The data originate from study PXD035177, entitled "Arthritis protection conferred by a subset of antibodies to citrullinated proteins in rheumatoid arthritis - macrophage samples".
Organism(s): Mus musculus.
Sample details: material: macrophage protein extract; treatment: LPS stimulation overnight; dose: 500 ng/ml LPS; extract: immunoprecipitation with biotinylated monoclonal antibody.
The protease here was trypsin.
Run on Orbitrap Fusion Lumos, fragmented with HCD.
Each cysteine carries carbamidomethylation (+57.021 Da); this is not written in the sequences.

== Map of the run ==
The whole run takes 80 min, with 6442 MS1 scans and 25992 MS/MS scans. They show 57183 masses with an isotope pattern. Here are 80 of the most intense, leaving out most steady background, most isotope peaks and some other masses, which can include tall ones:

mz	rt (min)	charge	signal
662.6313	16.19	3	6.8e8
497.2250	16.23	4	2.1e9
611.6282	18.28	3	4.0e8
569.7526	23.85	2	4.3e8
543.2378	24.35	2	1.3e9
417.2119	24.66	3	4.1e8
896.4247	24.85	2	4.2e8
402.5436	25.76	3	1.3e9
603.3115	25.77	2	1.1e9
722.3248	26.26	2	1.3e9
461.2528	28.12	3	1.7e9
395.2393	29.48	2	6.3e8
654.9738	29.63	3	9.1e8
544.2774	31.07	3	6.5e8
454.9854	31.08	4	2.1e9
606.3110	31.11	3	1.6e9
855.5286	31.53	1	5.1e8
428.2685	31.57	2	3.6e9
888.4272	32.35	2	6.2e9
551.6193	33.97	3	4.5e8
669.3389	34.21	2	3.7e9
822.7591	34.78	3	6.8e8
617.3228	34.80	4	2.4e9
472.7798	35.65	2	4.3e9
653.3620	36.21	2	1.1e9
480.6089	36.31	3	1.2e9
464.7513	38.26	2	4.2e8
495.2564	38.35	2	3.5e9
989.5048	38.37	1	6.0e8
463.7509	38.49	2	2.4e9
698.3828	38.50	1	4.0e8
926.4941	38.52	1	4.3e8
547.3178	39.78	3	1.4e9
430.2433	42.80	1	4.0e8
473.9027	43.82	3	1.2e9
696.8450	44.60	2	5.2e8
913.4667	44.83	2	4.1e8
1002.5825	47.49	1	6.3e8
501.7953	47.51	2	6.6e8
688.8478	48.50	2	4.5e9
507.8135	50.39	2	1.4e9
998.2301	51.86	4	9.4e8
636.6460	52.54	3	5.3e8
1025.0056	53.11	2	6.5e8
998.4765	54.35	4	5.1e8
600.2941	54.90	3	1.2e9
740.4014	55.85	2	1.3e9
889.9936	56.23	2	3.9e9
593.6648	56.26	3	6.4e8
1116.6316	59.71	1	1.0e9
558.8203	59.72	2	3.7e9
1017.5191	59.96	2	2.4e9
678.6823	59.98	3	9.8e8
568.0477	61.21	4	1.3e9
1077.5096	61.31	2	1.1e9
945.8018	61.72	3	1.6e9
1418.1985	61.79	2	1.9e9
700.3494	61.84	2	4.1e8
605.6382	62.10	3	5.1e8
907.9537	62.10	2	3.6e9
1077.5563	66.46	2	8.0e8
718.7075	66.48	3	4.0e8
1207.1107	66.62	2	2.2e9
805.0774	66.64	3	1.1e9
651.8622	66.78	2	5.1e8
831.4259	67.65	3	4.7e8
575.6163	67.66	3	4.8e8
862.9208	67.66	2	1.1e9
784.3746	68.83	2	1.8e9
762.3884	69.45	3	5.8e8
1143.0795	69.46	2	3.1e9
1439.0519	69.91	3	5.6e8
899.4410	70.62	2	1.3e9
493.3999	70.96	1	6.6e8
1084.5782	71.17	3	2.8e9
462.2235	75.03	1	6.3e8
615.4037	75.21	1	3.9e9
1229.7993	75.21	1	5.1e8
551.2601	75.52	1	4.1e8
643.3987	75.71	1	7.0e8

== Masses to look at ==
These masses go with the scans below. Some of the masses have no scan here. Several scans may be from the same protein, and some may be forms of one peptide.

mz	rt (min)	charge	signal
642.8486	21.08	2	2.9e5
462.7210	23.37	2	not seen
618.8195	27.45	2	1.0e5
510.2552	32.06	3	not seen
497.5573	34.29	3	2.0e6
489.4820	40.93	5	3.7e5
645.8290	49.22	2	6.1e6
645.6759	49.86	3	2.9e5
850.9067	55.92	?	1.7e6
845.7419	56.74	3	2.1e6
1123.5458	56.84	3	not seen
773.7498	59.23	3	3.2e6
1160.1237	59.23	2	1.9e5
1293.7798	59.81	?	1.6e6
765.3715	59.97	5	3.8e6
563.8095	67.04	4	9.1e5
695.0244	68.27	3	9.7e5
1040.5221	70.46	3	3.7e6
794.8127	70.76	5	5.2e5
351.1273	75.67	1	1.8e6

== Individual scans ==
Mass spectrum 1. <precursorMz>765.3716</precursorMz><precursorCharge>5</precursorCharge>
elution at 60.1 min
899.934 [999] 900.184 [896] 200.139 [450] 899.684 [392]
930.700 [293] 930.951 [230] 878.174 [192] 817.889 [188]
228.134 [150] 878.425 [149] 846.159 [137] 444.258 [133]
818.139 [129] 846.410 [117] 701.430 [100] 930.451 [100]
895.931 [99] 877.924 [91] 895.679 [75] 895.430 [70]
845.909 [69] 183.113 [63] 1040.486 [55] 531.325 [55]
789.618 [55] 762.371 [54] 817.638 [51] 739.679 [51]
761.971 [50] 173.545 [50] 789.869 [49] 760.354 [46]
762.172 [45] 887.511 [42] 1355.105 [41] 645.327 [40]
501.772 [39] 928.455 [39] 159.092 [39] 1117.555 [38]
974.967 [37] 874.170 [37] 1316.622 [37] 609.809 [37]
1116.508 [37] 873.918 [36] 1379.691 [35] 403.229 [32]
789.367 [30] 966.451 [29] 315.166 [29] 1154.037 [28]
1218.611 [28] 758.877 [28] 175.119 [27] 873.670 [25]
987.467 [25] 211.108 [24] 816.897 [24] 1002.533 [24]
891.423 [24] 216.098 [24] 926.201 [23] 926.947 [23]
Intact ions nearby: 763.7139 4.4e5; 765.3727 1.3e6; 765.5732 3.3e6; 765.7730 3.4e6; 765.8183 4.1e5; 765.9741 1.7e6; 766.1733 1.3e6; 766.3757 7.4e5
Identified fragments: 200.139 a2 | 228.134 b2 | 444.258 y7++ | 701.430 y6 | 1040.486 y18++ | 531.325 y4 | 762.371 prec-NH3^5 2nd isotope | 739.679 y19+++ | 761.971 prec-NH3^5 | 760.354 y13++ | 762.172 prec-NH3^5 isotope | 887.511 y7 | 645.327 y11++ | 501.772 y8++ | 159.092 Imm-W | 1117.555 y9 | 974.967 y17++ | 609.809 y10++ | 403.229 y3 | 966.451 y17-NH3++ | 315.166 b3 | 1218.611 y10 | 175.119 y1 | 211.108 b2-NH3 | 816.897 y14++ | 1002.533 y8
Peptide candidates:
1) NLSQILSDREEIAHHMQSTLDDATDDWGIKVER - secure, 99%

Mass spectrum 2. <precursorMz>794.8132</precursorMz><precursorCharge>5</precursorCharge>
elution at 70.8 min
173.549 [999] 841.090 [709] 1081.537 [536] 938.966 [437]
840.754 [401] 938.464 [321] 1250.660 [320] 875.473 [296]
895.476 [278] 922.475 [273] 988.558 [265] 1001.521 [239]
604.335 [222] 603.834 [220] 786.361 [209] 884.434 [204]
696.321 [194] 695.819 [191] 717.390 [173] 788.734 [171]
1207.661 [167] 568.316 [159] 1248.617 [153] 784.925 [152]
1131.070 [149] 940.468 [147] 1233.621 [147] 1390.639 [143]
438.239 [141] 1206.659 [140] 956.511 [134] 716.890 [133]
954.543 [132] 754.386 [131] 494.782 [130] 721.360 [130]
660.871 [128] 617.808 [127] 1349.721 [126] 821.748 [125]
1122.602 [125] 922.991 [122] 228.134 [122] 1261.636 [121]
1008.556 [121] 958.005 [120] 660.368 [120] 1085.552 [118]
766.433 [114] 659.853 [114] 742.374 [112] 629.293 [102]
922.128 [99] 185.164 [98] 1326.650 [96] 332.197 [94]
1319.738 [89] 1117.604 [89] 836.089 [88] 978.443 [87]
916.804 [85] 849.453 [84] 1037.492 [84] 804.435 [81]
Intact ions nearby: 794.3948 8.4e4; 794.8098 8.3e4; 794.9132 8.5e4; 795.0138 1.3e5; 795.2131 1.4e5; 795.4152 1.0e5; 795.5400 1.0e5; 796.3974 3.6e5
Identified fragments: 841.090 y23+++ isotope | 1081.537 y19++ | 840.754 y23+++ | 875.473 b9 | 988.558 b10 | 1001.521 y18++ | 604.335 b12++ isotope | 603.834 b12++ | 884.434 y24+++ | 717.390 b14-H2O++ isotope | 1207.661 b12 isotope | 568.316 b11++ | 784.925 y14++ | 1131.070 y20++ | 438.239 b9++ | 1206.659 b12 | 716.890 b14-H2O++ | 754.386 y20+++ | 494.782 b10++ | 721.360 y19+++ | 821.748 y22+++ | 228.134 internal GAV | 958.005 y17++ | 659.853 y12++ | 922.128 y25+++ | 332.197 internal ALF | 1319.738 b13 | 1117.604 b11-H2O | 804.435 b8
Peptide candidates:
1) YRGAVGSLALFALMGTTVCSAFQHLGWIRPGLGYGSR - probable, 90%

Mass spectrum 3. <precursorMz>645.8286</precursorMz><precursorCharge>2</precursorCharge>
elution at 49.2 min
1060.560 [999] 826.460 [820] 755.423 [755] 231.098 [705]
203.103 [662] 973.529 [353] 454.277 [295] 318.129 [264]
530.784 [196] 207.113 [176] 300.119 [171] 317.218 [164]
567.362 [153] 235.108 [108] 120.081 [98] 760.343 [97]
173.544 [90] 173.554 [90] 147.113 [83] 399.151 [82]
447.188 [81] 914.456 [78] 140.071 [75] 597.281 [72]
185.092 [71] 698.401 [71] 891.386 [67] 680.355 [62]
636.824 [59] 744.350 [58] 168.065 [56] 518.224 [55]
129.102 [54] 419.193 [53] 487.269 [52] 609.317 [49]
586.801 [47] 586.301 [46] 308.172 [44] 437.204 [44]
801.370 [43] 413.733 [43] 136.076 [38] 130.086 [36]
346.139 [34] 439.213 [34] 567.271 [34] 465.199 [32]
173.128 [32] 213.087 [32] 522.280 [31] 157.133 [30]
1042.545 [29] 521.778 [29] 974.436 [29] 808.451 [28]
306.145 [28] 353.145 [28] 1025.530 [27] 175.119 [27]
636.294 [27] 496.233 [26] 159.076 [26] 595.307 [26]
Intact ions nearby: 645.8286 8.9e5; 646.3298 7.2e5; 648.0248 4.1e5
Identified fragments: 1060.560 y10 | 826.460 y8 | 755.423 y7 | 231.098 b2 | 203.103 a2 | 973.529 y9 | 454.277 y4 | 318.129 b3 | 530.784 y10++ | 207.113 internal SF-CO | 300.119 b3-H2O | 317.218 y3 | 567.362 y5 | 235.108 internal SF | 120.081 Imm-F | 147.113 y1 | 447.188 b4-H2O | 698.401 y6 | 636.824 prec-H2O++ | 518.224 b5-H2O | 129.102 y1-H2O | 487.269 y9++ | 586.801 y11-H2O++ isotope | 586.301 y11-H2O++ | 308.172 internal IHG | 437.204 a4 | 413.733 y8++ | 130.086 y1-NH3 | 439.213 internal GMIH | 465.199 b4 | 213.087 b2-H2O | 522.280 y10-H2O++ isotope | 1042.545 y10-H2O | 521.778 y10-H2O++ | 974.436 b9 | 306.145 internal SFA | 595.307 y11++
Peptide candidates:
1) TESFAGMIHGLK - secure, 99%

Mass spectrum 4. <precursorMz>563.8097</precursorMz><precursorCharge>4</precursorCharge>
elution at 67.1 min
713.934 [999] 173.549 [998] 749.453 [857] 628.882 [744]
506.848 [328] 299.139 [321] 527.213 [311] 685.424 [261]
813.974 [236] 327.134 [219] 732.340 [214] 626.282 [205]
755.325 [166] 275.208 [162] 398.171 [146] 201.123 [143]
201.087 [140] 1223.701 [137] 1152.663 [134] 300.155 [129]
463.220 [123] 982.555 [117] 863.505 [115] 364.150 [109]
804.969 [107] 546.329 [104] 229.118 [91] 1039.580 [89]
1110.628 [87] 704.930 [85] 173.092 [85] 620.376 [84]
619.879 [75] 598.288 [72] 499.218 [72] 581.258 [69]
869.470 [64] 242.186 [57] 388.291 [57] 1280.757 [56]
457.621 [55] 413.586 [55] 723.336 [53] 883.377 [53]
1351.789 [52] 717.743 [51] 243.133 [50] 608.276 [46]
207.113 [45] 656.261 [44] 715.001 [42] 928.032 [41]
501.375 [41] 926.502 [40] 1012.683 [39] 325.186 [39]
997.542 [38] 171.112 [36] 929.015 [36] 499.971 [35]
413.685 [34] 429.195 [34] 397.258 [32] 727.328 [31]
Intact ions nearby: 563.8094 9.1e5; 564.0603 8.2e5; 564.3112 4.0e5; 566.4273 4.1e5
Identified fragments: 713.934 y12++ | 749.453 y13++ | 628.882 y10++ | 506.848 y8++ | 299.139 a2 | 527.213 b4 | 685.424 y11++ | 813.974 y14++ | 327.134 b2 | 626.282 b5 | 755.325 b6 | 275.208 y2 | 398.171 b3 | 201.123 internal EV-CO | 201.087 internal AE | 300.155 internal AEV | 463.220 internal YAEV | 863.505 y15++ | 364.150 internal YAE | 804.969 y14-H2O++ | 229.118 internal EV | 704.930 y12-H2O++ | 173.092 internal AE-CO | 620.376 y10-H2O++ isotope | 619.879 y10-H2O++ | 598.288 a5 | 499.218 a4 | 242.186 internal LK | 388.291 y3 | 883.377 b8 | 243.133 internal IE | 608.276 b5-H2O | 928.032 y16++ | 501.375 y4 | 1012.683 y8 | 171.112 internal GI | 499.971 y13+++ | 429.195 internal AEVE | 727.328 a6
Peptide candidates:
1) YYAEVEAGIEDLRELLLKK - secure, 99%

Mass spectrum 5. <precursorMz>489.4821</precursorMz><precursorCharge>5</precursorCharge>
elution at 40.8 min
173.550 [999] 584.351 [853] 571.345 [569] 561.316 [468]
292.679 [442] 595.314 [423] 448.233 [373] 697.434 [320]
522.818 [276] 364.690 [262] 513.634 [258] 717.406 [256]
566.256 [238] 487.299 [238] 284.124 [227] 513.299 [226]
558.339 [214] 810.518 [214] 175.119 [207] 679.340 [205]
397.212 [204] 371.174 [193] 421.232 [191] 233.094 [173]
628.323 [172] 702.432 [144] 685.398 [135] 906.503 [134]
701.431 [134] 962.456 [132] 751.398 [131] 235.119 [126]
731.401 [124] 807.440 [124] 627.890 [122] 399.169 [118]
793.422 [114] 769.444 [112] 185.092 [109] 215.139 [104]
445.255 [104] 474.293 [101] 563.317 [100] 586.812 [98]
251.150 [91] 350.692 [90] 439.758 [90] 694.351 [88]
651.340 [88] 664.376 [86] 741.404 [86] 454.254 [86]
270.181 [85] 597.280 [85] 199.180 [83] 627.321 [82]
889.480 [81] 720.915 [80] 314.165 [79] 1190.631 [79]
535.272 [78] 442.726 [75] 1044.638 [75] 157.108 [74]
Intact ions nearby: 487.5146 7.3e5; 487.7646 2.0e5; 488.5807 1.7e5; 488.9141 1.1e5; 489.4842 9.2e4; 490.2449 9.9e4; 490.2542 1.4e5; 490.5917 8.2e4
Identified fragments: 584.351 y5 | 571.345 y10++ | 292.679 y5++ | 595.314 b11++ | 697.434 y6 | 522.818 y9++ | 513.634 y14+++ isotope | 487.299 y4 | 284.124 internal PAD | 513.299 y14+++ | 558.339 internal PPHLI | 810.518 y7 | 175.119 y1 | 397.212 b7++ | 685.398 y12++ | 906.503 b8 | 235.119 internal PH | 627.890 y11++ | 793.422 b7 | 769.444 y14++ | 185.092 internal PS | 445.255 internal LPPH | 474.293 y8++ | 251.150 internal HL | 664.376 b6 | 889.480 b8-NH3 | 720.915 y13++ | 1044.638 y9 | 157.108 y1-H2O
Peptide candidates:
1) VKLEGHELPADLPPHLIPPSKR - secure, 99%

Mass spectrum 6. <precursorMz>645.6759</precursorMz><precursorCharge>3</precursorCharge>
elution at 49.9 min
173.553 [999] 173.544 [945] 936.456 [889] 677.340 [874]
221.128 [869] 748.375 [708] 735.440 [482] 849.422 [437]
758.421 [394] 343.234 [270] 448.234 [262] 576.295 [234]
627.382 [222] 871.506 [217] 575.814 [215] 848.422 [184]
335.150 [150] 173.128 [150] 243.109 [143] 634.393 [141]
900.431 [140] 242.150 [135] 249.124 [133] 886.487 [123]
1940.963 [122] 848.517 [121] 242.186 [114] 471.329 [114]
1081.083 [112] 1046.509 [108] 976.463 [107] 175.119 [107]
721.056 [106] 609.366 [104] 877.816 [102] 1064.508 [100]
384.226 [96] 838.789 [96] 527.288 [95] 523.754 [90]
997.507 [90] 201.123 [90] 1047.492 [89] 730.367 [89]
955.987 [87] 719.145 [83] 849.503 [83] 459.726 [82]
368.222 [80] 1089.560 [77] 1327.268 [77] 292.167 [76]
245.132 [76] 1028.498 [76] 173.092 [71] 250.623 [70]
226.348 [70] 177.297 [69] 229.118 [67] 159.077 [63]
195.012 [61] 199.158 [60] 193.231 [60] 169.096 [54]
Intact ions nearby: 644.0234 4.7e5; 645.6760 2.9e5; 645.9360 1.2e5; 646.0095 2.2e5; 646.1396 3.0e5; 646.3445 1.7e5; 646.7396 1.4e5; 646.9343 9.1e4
Identified fragments: 936.456 y8 | 677.340 y5 | 748.375 y6 | 849.422 y7 | 758.421 b7 | 448.234 y3 | 576.295 y4 | 627.382 b6 | 871.506 b8 | 335.150 y2 | 173.128 internal LS-CO | 242.150 internal LQ | 242.186 b2 | 1046.509 y9-H2O | 175.119 y1 | 609.366 b6-H2O | 1064.508 y9 | 523.754 y9-H2O++ | 201.123 internal LS | 1047.492 y9-NH3 | 730.367 y6-H2O | 459.726 y8-H2O++ | 245.132 internal ML | 173.092 internal TA | 159.077 internal SA
Peptide candidates:
1) IKNLSAMLQSTATQLCR - secure, 99%

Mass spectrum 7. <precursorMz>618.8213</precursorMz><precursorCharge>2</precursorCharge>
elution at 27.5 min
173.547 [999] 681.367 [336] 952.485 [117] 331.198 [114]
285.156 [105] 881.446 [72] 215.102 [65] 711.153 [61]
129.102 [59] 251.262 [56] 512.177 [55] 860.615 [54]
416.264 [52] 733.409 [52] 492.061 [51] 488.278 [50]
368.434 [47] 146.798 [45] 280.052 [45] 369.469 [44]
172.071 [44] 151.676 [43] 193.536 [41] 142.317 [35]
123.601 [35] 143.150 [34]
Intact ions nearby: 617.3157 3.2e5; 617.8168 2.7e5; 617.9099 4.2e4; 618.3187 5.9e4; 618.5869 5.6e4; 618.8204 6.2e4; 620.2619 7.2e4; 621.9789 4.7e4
Identified fragments: 681.367 y7 | 952.485 y10 | 285.156 b3 | 881.446 y9 | 172.071 b2
Peptide candidates:
1) NGLAAEPGPTGPR - probable, 90%

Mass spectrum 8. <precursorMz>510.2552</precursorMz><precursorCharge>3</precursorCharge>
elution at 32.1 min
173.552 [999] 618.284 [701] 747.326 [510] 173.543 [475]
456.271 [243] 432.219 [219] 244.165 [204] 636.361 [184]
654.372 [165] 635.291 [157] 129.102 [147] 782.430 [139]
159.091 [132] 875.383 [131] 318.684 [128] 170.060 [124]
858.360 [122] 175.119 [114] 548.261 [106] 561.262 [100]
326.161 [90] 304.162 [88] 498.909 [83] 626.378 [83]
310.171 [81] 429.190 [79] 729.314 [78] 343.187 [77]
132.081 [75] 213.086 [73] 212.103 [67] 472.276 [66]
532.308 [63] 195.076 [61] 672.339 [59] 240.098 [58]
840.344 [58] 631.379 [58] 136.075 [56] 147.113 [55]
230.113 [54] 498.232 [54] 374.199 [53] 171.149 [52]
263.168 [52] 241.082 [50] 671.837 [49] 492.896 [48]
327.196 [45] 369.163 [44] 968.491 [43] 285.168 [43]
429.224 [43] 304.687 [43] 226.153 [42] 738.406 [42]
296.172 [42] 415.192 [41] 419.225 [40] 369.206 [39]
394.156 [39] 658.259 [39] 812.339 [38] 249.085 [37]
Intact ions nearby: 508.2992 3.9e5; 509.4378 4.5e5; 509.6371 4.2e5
Identified fragments: 618.284 y5 | 747.326 y6 | 456.271 b3 | 432.219 y3 | 636.361 b5-H2O | 654.372 b5 | 782.430 b6 | 159.091 Imm-W | 875.383 y7 | 318.684 b5-H2O++ | 858.360 y7-NH3 | 175.119 y1 | 561.262 y4 | 326.161 b2-NH3 | 304.162 y2 | 626.378 a5 | 429.190 y7-H2O++ | 729.314 y6-H2O | 343.187 b2 | 212.103 internal TQ-H2O | 672.339 y11++ isotope | 230.113 internal TQ | 671.837 y11++ | 968.491 b8 | 415.192 y3-NH3
Peptide candidates:
1) WRLPTQEGEQER - secure, 99%

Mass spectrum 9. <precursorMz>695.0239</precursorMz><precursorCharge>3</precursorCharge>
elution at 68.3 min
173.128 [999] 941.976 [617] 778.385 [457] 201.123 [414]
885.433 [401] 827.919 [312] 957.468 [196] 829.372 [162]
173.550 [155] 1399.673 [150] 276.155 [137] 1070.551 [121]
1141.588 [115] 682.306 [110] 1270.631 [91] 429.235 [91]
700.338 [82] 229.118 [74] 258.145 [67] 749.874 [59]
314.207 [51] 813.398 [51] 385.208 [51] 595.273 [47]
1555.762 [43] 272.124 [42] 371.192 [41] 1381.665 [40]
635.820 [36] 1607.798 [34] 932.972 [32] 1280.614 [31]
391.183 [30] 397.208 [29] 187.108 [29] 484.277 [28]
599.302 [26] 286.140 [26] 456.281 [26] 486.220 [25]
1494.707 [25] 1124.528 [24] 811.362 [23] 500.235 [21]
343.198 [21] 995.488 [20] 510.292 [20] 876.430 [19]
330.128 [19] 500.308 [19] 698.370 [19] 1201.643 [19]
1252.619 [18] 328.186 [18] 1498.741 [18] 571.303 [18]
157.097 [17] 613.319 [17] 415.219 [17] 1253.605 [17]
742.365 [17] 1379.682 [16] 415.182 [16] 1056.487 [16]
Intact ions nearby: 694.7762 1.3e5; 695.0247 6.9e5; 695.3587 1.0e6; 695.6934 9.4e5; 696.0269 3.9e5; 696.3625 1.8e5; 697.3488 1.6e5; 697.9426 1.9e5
Identified fragments: 173.128 a2 | 941.976 y17++ | 778.385 y14++ | 201.123 b2 | 885.433 y16++ | 827.919 y15++ | 957.468 y8 | 829.372 y7 | 1399.673 y12 | 276.155 y2 | 1070.551 y9 | 1141.588 y10 | 682.306 y6 | 1270.631 y11 | 429.235 b4 | 700.338 y12++ | 229.118 internal LD | 258.145 y2-H2O | 749.874 y13++ | 314.207 b3 | 385.208 internal LDVG | 595.273 y5 | 1555.762 y14 | 272.124 internal DVG | 371.192 internal DVGV | 1381.665 y12-H2O | 635.820 y11++ | 932.972 y17-H2O++ | 391.183 y3 | 286.140 internal GVE | 811.362 y7-H2O | 510.292 b5-H2O | 876.430 y16-H2O++ | 330.128 internal EEA | 1252.619 y11-H2O | 328.186 internal LDV | 1498.741 y13 | 571.303 y10++ | 157.097 internal VG | 1253.605 y11-NH3 | 415.182 internal GVEE
Peptide candidates:
1) SILDVGVEEAIKFSGFDEK - secure, 99%

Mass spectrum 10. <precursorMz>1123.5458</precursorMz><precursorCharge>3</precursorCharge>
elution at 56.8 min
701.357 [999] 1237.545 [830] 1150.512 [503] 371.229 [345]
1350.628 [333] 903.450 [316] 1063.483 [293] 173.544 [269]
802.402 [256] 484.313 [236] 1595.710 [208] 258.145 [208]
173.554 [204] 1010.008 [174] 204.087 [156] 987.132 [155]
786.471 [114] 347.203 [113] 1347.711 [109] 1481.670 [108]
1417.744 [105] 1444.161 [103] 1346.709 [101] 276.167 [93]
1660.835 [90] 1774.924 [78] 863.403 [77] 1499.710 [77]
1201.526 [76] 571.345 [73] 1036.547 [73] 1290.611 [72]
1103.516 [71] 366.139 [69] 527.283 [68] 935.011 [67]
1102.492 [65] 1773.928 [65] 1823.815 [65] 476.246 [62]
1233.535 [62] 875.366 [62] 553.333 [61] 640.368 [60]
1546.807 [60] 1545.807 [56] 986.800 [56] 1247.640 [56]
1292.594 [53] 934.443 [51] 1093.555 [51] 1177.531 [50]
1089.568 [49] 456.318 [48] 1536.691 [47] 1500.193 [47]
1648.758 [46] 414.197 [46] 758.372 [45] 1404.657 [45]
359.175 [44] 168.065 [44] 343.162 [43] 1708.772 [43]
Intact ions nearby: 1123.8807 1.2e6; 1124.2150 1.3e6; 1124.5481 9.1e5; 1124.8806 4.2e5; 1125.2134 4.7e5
Identified fragments: 701.357 y6 | 1237.545 y11 | 1150.512 y10 | 371.229 b4 | 1350.628 y12 | 903.450 y8 | 1063.483 y9 | 802.402 y7 | 484.313 b5 | 1595.710 y14 | 258.145 b3 | 1010.008 b20++ | 786.471 b8 | 347.203 y3 | 1347.711 b13 isotope | 1481.670 y13 | 1417.744 b14 | 1346.709 b13 | 276.167 y2 | 1660.835 b17 | 1774.924 b18 isotope | 1499.710 y28++ | 571.345 b6 | 1773.928 b18 | 1823.815 y16 | 476.246 y4 | 553.333 b6-H2O | 640.368 b7-H2O | 1546.807 b16 isotope | 1545.807 b16 | 1247.640 b12 | 456.318 a5 | 414.197 internal ADIN | 359.175 internal INM | 343.162 internal DIN
Peptide candidates:
1) SAVLISSKPGCFVAGADINMLSSCTTPQEATR - secure, 99%

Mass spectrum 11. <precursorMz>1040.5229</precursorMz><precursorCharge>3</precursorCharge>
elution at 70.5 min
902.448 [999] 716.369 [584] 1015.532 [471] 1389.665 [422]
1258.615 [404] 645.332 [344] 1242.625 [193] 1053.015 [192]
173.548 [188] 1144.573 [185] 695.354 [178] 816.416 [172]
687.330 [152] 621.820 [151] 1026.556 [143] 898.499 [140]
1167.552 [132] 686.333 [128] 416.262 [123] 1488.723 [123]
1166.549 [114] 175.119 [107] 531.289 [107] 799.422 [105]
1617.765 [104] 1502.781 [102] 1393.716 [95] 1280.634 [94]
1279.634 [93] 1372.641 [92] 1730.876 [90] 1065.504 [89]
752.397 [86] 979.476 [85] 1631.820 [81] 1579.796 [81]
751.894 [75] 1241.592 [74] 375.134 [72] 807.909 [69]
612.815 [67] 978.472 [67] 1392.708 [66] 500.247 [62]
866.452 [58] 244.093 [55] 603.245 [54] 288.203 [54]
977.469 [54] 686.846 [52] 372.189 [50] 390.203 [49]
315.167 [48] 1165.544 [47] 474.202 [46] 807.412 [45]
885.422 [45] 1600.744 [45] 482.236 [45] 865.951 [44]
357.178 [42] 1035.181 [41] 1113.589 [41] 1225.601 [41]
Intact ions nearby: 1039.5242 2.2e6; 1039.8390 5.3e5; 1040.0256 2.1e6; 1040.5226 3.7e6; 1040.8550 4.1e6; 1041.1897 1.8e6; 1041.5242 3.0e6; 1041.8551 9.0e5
Identified fragments: 902.448 y7 | 716.369 y6 | 1015.532 y8 | 1389.665 y11 | 1258.615 y10 | 645.332 y5 | 1242.625 b11 | 1053.015 b18++ | 1144.573 y9 | 695.354 b12++ | 816.416 b14++ | 621.820 b11++ | 1026.556 b9 | 898.499 b8 | 686.333 y11-H2O++ | 416.262 y3 | 1488.723 y12 | 175.119 y1 | 531.289 y4 | 799.422 b7 | 1617.765 y13 | 1502.781 b13 | 1280.634 y21-H2O++ | 1372.641 y11-NH3 | 752.397 b13++ isotope | 1631.820 b14 | 751.894 b13++ | 1241.592 y10-NH3 | 375.134 internal MNE | 807.909 b14-NH3++ | 612.815 b11-H2O++ | 500.247 internal EIWA | 866.452 b15++ isotope | 244.093 internal NE | 288.203 y2 | 686.846 b12-NH3++ | 372.189 internal NKE | 390.203 internal EFI | 315.167 b3 | 474.202 internal EVMN | 807.412 b14-H2O++ | 885.422 y7-NH3 | 1600.744 y13-NH3 | 865.951 b15++ | 357.178 internal EVQ | 1113.589 b10
Peptide candidates:
1) VNTLNKEVQSEFIEVMNEIWANDQIR - secure, 99%

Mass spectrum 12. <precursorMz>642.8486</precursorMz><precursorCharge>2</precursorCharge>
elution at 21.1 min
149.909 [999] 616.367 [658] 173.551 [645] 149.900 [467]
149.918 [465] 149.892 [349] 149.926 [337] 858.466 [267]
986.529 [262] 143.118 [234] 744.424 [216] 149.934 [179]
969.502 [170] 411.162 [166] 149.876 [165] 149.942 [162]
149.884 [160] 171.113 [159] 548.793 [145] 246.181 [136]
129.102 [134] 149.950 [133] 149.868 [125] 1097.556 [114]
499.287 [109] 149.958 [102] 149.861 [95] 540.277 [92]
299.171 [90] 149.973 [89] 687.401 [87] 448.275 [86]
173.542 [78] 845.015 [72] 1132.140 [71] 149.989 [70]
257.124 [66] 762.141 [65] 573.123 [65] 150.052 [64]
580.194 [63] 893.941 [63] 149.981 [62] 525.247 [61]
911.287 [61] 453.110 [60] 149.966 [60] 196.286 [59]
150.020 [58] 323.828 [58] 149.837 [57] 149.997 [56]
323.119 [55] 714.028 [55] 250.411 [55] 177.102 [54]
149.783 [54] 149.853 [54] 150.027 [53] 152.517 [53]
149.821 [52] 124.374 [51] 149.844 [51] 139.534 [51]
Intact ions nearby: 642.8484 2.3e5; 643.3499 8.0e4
Identified fragments: 616.367 y6 | 858.466 y9 | 986.529 y10 | 143.118 a2 | 744.424 y8 | 969.502 y10-NH3 | 171.113 b2 | 548.793 y11-H2O++ | 246.181 y2 | 1097.556 y11-NH3 | 499.287 internal PATTK | 299.171 b3 | 687.401 y7 | 448.275 y4
Peptide candidates:
1) AVQQNGAPATTKV - secure, 99%

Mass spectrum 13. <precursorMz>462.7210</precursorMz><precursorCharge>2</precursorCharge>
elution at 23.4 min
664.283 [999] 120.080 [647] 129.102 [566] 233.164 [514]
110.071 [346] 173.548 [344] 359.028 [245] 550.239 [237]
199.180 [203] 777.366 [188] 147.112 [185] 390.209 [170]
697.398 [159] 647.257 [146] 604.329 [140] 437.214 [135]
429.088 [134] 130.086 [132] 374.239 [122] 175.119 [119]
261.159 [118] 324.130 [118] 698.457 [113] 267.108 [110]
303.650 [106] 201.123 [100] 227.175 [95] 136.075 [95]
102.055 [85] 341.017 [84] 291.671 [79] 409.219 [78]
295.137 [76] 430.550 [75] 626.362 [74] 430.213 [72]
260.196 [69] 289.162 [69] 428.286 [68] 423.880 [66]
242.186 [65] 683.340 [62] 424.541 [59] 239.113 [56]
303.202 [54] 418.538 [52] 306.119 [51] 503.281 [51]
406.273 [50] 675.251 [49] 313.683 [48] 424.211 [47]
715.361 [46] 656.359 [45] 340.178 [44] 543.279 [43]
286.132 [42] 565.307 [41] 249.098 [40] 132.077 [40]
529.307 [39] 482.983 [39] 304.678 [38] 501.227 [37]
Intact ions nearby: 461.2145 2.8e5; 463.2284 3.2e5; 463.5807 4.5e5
Identified fragments: 664.283 y6 | 120.080 Imm-F | 233.164 a2 | 550.239 y5 | 777.366 y7 | 390.209 y4 | 647.257 y6-NH3 | 175.119 y1 | 261.159 b2 | 324.130 y6-NH3++ | 267.108 y5-NH3++ | 289.162 y3
Peptide candidates:
1) FLNCTGGR - secure, 99%
Another precursor seems to contribute: IKVAEDETEAGVK/3 at m/z 463.58, with 147.112 y1 | 242.186 b2 | 303.202 y3 | 374.239 y4 | 503.281 y5 | 604.329 y6 | 656.359 b6

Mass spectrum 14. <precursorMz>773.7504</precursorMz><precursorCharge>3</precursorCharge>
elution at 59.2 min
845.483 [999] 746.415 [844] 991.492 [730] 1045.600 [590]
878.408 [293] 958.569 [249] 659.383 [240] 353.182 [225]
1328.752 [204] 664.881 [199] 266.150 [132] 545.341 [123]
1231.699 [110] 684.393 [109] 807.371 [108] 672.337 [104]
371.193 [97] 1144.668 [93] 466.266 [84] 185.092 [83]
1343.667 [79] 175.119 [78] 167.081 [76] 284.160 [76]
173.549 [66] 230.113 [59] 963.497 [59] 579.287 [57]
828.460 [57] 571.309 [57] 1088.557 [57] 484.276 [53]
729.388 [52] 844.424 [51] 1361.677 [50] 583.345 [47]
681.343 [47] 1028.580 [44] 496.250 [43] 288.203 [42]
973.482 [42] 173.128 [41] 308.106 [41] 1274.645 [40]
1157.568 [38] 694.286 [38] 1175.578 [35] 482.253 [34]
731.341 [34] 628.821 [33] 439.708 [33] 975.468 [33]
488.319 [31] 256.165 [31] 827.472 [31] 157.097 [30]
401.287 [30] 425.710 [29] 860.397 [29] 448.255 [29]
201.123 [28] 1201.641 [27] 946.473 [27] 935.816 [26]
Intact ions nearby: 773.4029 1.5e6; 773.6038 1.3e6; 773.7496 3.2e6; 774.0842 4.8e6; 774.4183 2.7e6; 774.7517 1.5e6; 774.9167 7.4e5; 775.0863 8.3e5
Identified fragments: 845.483 y8 | 746.415 y7 | 991.492 b8 | 1045.600 y10 | 878.408 b7 | 958.569 y9 | 659.383 y6 | 1328.752 y13 | 664.881 y13++ | 266.150 internal PSV-H2O | 545.341 y5 | 1231.699 y12 | 807.371 b6 | 672.337 b12-H2O++ | 371.193 internal PSVS | 1144.668 y11 | 185.092 internal PS | 1343.667 b12-H2O | 175.119 y1 | 167.081 internal PS-H2O | 284.160 internal PSV | 963.497 a8 | 579.287 b10-H2O++ | 828.460 y8-NH3 | 484.276 internal PSVSI | 729.388 y7-NH3 | 1361.677 b12 | 583.345 internal PSVSIV | 681.343 b12++ | 1028.580 y10-NH3 | 496.250 b8++ | 288.203 y2 | 973.482 b8-H2O | 173.128 internal SI-CO | 308.106 b2 | 1274.645 b11 | 1157.568 b10-H2O | 694.286 b5 | 1175.578 b10 | 628.821 b11-H2O++ | 439.708 b7++ | 488.319 y4 | 827.472 y8-H2O | 157.097 internal PS-CO | 401.287 y3 | 860.397 b7-H2O | 201.123 internal SI
Peptide candidates:
1) FCKEELALPSVSIVSNGSLIR - secure, 99%

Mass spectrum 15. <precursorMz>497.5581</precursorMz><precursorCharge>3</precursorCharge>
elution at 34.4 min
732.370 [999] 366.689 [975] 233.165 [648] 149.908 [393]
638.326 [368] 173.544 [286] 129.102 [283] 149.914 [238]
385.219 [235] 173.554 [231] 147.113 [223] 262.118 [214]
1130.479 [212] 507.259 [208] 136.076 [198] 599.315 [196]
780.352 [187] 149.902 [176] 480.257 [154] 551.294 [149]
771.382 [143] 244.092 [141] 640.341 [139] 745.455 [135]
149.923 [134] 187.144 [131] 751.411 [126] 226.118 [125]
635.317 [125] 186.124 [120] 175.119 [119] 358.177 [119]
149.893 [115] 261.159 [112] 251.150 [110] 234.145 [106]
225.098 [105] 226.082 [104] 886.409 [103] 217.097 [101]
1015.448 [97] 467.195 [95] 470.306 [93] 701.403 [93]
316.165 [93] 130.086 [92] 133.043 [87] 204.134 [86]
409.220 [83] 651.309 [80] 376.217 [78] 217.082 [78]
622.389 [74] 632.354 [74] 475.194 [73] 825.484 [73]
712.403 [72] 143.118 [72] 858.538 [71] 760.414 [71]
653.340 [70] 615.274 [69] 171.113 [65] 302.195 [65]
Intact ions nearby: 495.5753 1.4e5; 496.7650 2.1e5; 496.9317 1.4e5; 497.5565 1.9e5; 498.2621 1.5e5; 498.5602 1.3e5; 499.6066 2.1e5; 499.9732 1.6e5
Identified fragments: 129.102 y1-H2O | 147.113 y1 | 262.118 b2 | 1130.479 y9 | 771.382 y6 | 640.341 y5 | 886.409 y7 | 1015.448 y8 | 130.086 y1-NH3 | 615.274 y10++
Peptide candidates:
1) FNVDEDMNEHIK - probable, 90%
Another precursor seems to contribute: FIPQMTAGK/2 at m/z 496.77, with 204.134 y2 | 261.159 b2 | 376.217 y4 | 507.259 y5 | 635.317 y6 | 732.370 y7

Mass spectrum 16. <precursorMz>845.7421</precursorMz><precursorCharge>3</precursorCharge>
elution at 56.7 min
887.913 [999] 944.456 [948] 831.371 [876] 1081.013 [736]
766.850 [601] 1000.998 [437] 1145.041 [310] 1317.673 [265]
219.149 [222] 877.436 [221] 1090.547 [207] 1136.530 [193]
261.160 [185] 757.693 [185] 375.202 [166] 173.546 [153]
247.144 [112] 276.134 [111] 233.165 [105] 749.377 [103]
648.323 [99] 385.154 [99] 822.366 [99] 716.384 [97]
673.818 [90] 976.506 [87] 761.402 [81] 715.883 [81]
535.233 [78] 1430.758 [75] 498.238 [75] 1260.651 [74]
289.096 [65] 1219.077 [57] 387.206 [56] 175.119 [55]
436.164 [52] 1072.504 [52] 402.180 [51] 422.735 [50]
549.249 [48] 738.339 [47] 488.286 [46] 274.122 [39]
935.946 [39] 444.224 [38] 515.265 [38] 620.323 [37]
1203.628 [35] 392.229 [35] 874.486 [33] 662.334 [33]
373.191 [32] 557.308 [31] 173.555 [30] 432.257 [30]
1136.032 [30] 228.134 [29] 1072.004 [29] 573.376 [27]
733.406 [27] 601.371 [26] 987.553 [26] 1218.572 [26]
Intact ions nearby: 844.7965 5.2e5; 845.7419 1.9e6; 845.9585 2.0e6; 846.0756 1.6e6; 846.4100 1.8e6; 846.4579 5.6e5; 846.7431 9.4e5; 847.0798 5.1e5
Identified fragments: 887.913 y16++ | 944.456 y17++ | 831.371 y15++ | 1081.013 b19++ | 766.850 y14++ | 1000.998 y18++ | 1145.041 y20++ | 219.149 a2 | 1136.530 y20-NH3++ | 375.202 b3 | 247.144 b2 | 276.134 internal FQ | 648.323 b5 | 822.366 y15-H2O++ | 673.818 y12++ | 761.402 b6 | 535.233 b4 | 289.096 internal QC | 1219.077 y21++ isotope | 387.206 internal CLL | 175.119 y1 | 436.164 internal FQC | 1072.504 b19-NH3++ | 402.180 internal QCL | 422.735 y7++ | 549.249 internal FQCL | 738.339 y13++ | 274.122 internal CL | 935.946 y17-NH3++ | 515.265 internal QCLL | 620.323 a5 | 874.486 b7 | 1136.032 y20-H2O++ | 1072.004 b19-H2O++ | 733.406 a6 | 1218.572 y21++
Peptide candidates:
1) VFQCLLIEGENSGEDALREAER - secure, 99%

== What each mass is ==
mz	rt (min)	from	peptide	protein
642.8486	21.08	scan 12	AVQQNGAPATTKV	Elovl1
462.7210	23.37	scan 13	FLNCTGGR	Rsad2
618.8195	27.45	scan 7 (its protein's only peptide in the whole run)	NGLAAEPGPTGPR	Sgpp1 (rests on one peptide)
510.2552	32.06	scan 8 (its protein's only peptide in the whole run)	WRLPTQEGEQER	Slc35f6 (rests on one peptide)
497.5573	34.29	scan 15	FNVDEDMNEHIK	Rsad2
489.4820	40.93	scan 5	VKLEGHELPADLPPHLIPPSKR	Ehd1
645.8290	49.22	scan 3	TESFAGMIHGLK	Acod1
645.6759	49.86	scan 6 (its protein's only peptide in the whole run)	IKNLSAMLQSTATQLCR	Clec12a (rests on one peptide)
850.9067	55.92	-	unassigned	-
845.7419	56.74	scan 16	VFQCLLIEGENSGEDALREAER	Rsad2
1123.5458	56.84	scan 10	SAVLISSKPGCFVAGADINMLSSCTTPQEATR	Hadha
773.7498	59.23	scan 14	FCKEELALPSVSIVSNGSLIR	Rsad2
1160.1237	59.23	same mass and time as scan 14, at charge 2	FCKEELALPSVSIVSNGSLIR	Rsad2
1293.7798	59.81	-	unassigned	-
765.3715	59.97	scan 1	NLSQILSDREEIAHHMQSTLDDATDDWGIKVER	Stom
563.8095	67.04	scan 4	YYAEVEAGIEDLRELLLKK	Exoc2
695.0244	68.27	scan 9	SILDVGVEEAIKFSGFDEK	Rsad2
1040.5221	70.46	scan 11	VNTLNKEVQSEFIEVMNEIWANDQIR	Hadha
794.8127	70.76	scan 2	YRGAVGSLALFALMGTTVCSAFQHLGWIRPGLGYGSR	Mgst3
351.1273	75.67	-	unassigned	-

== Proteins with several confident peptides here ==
- Scans 9, 13, 14, 15 and 16: 5 peptides of S-adenosylmethionine-dependent nucleotide dehydratase RSAD2 (Rsad2, Q8CBB9). These scans cover residues 143-163, 228-239, 248-269, 311-318 and 324-342 of its 362 residues.
- Scans 10 and 11: 2 peptides of Trifunctional enzyme subunit alpha, mitochondrial (Hadha, Q8BMS1). These scans cover residues 61-118 of its 763 residues.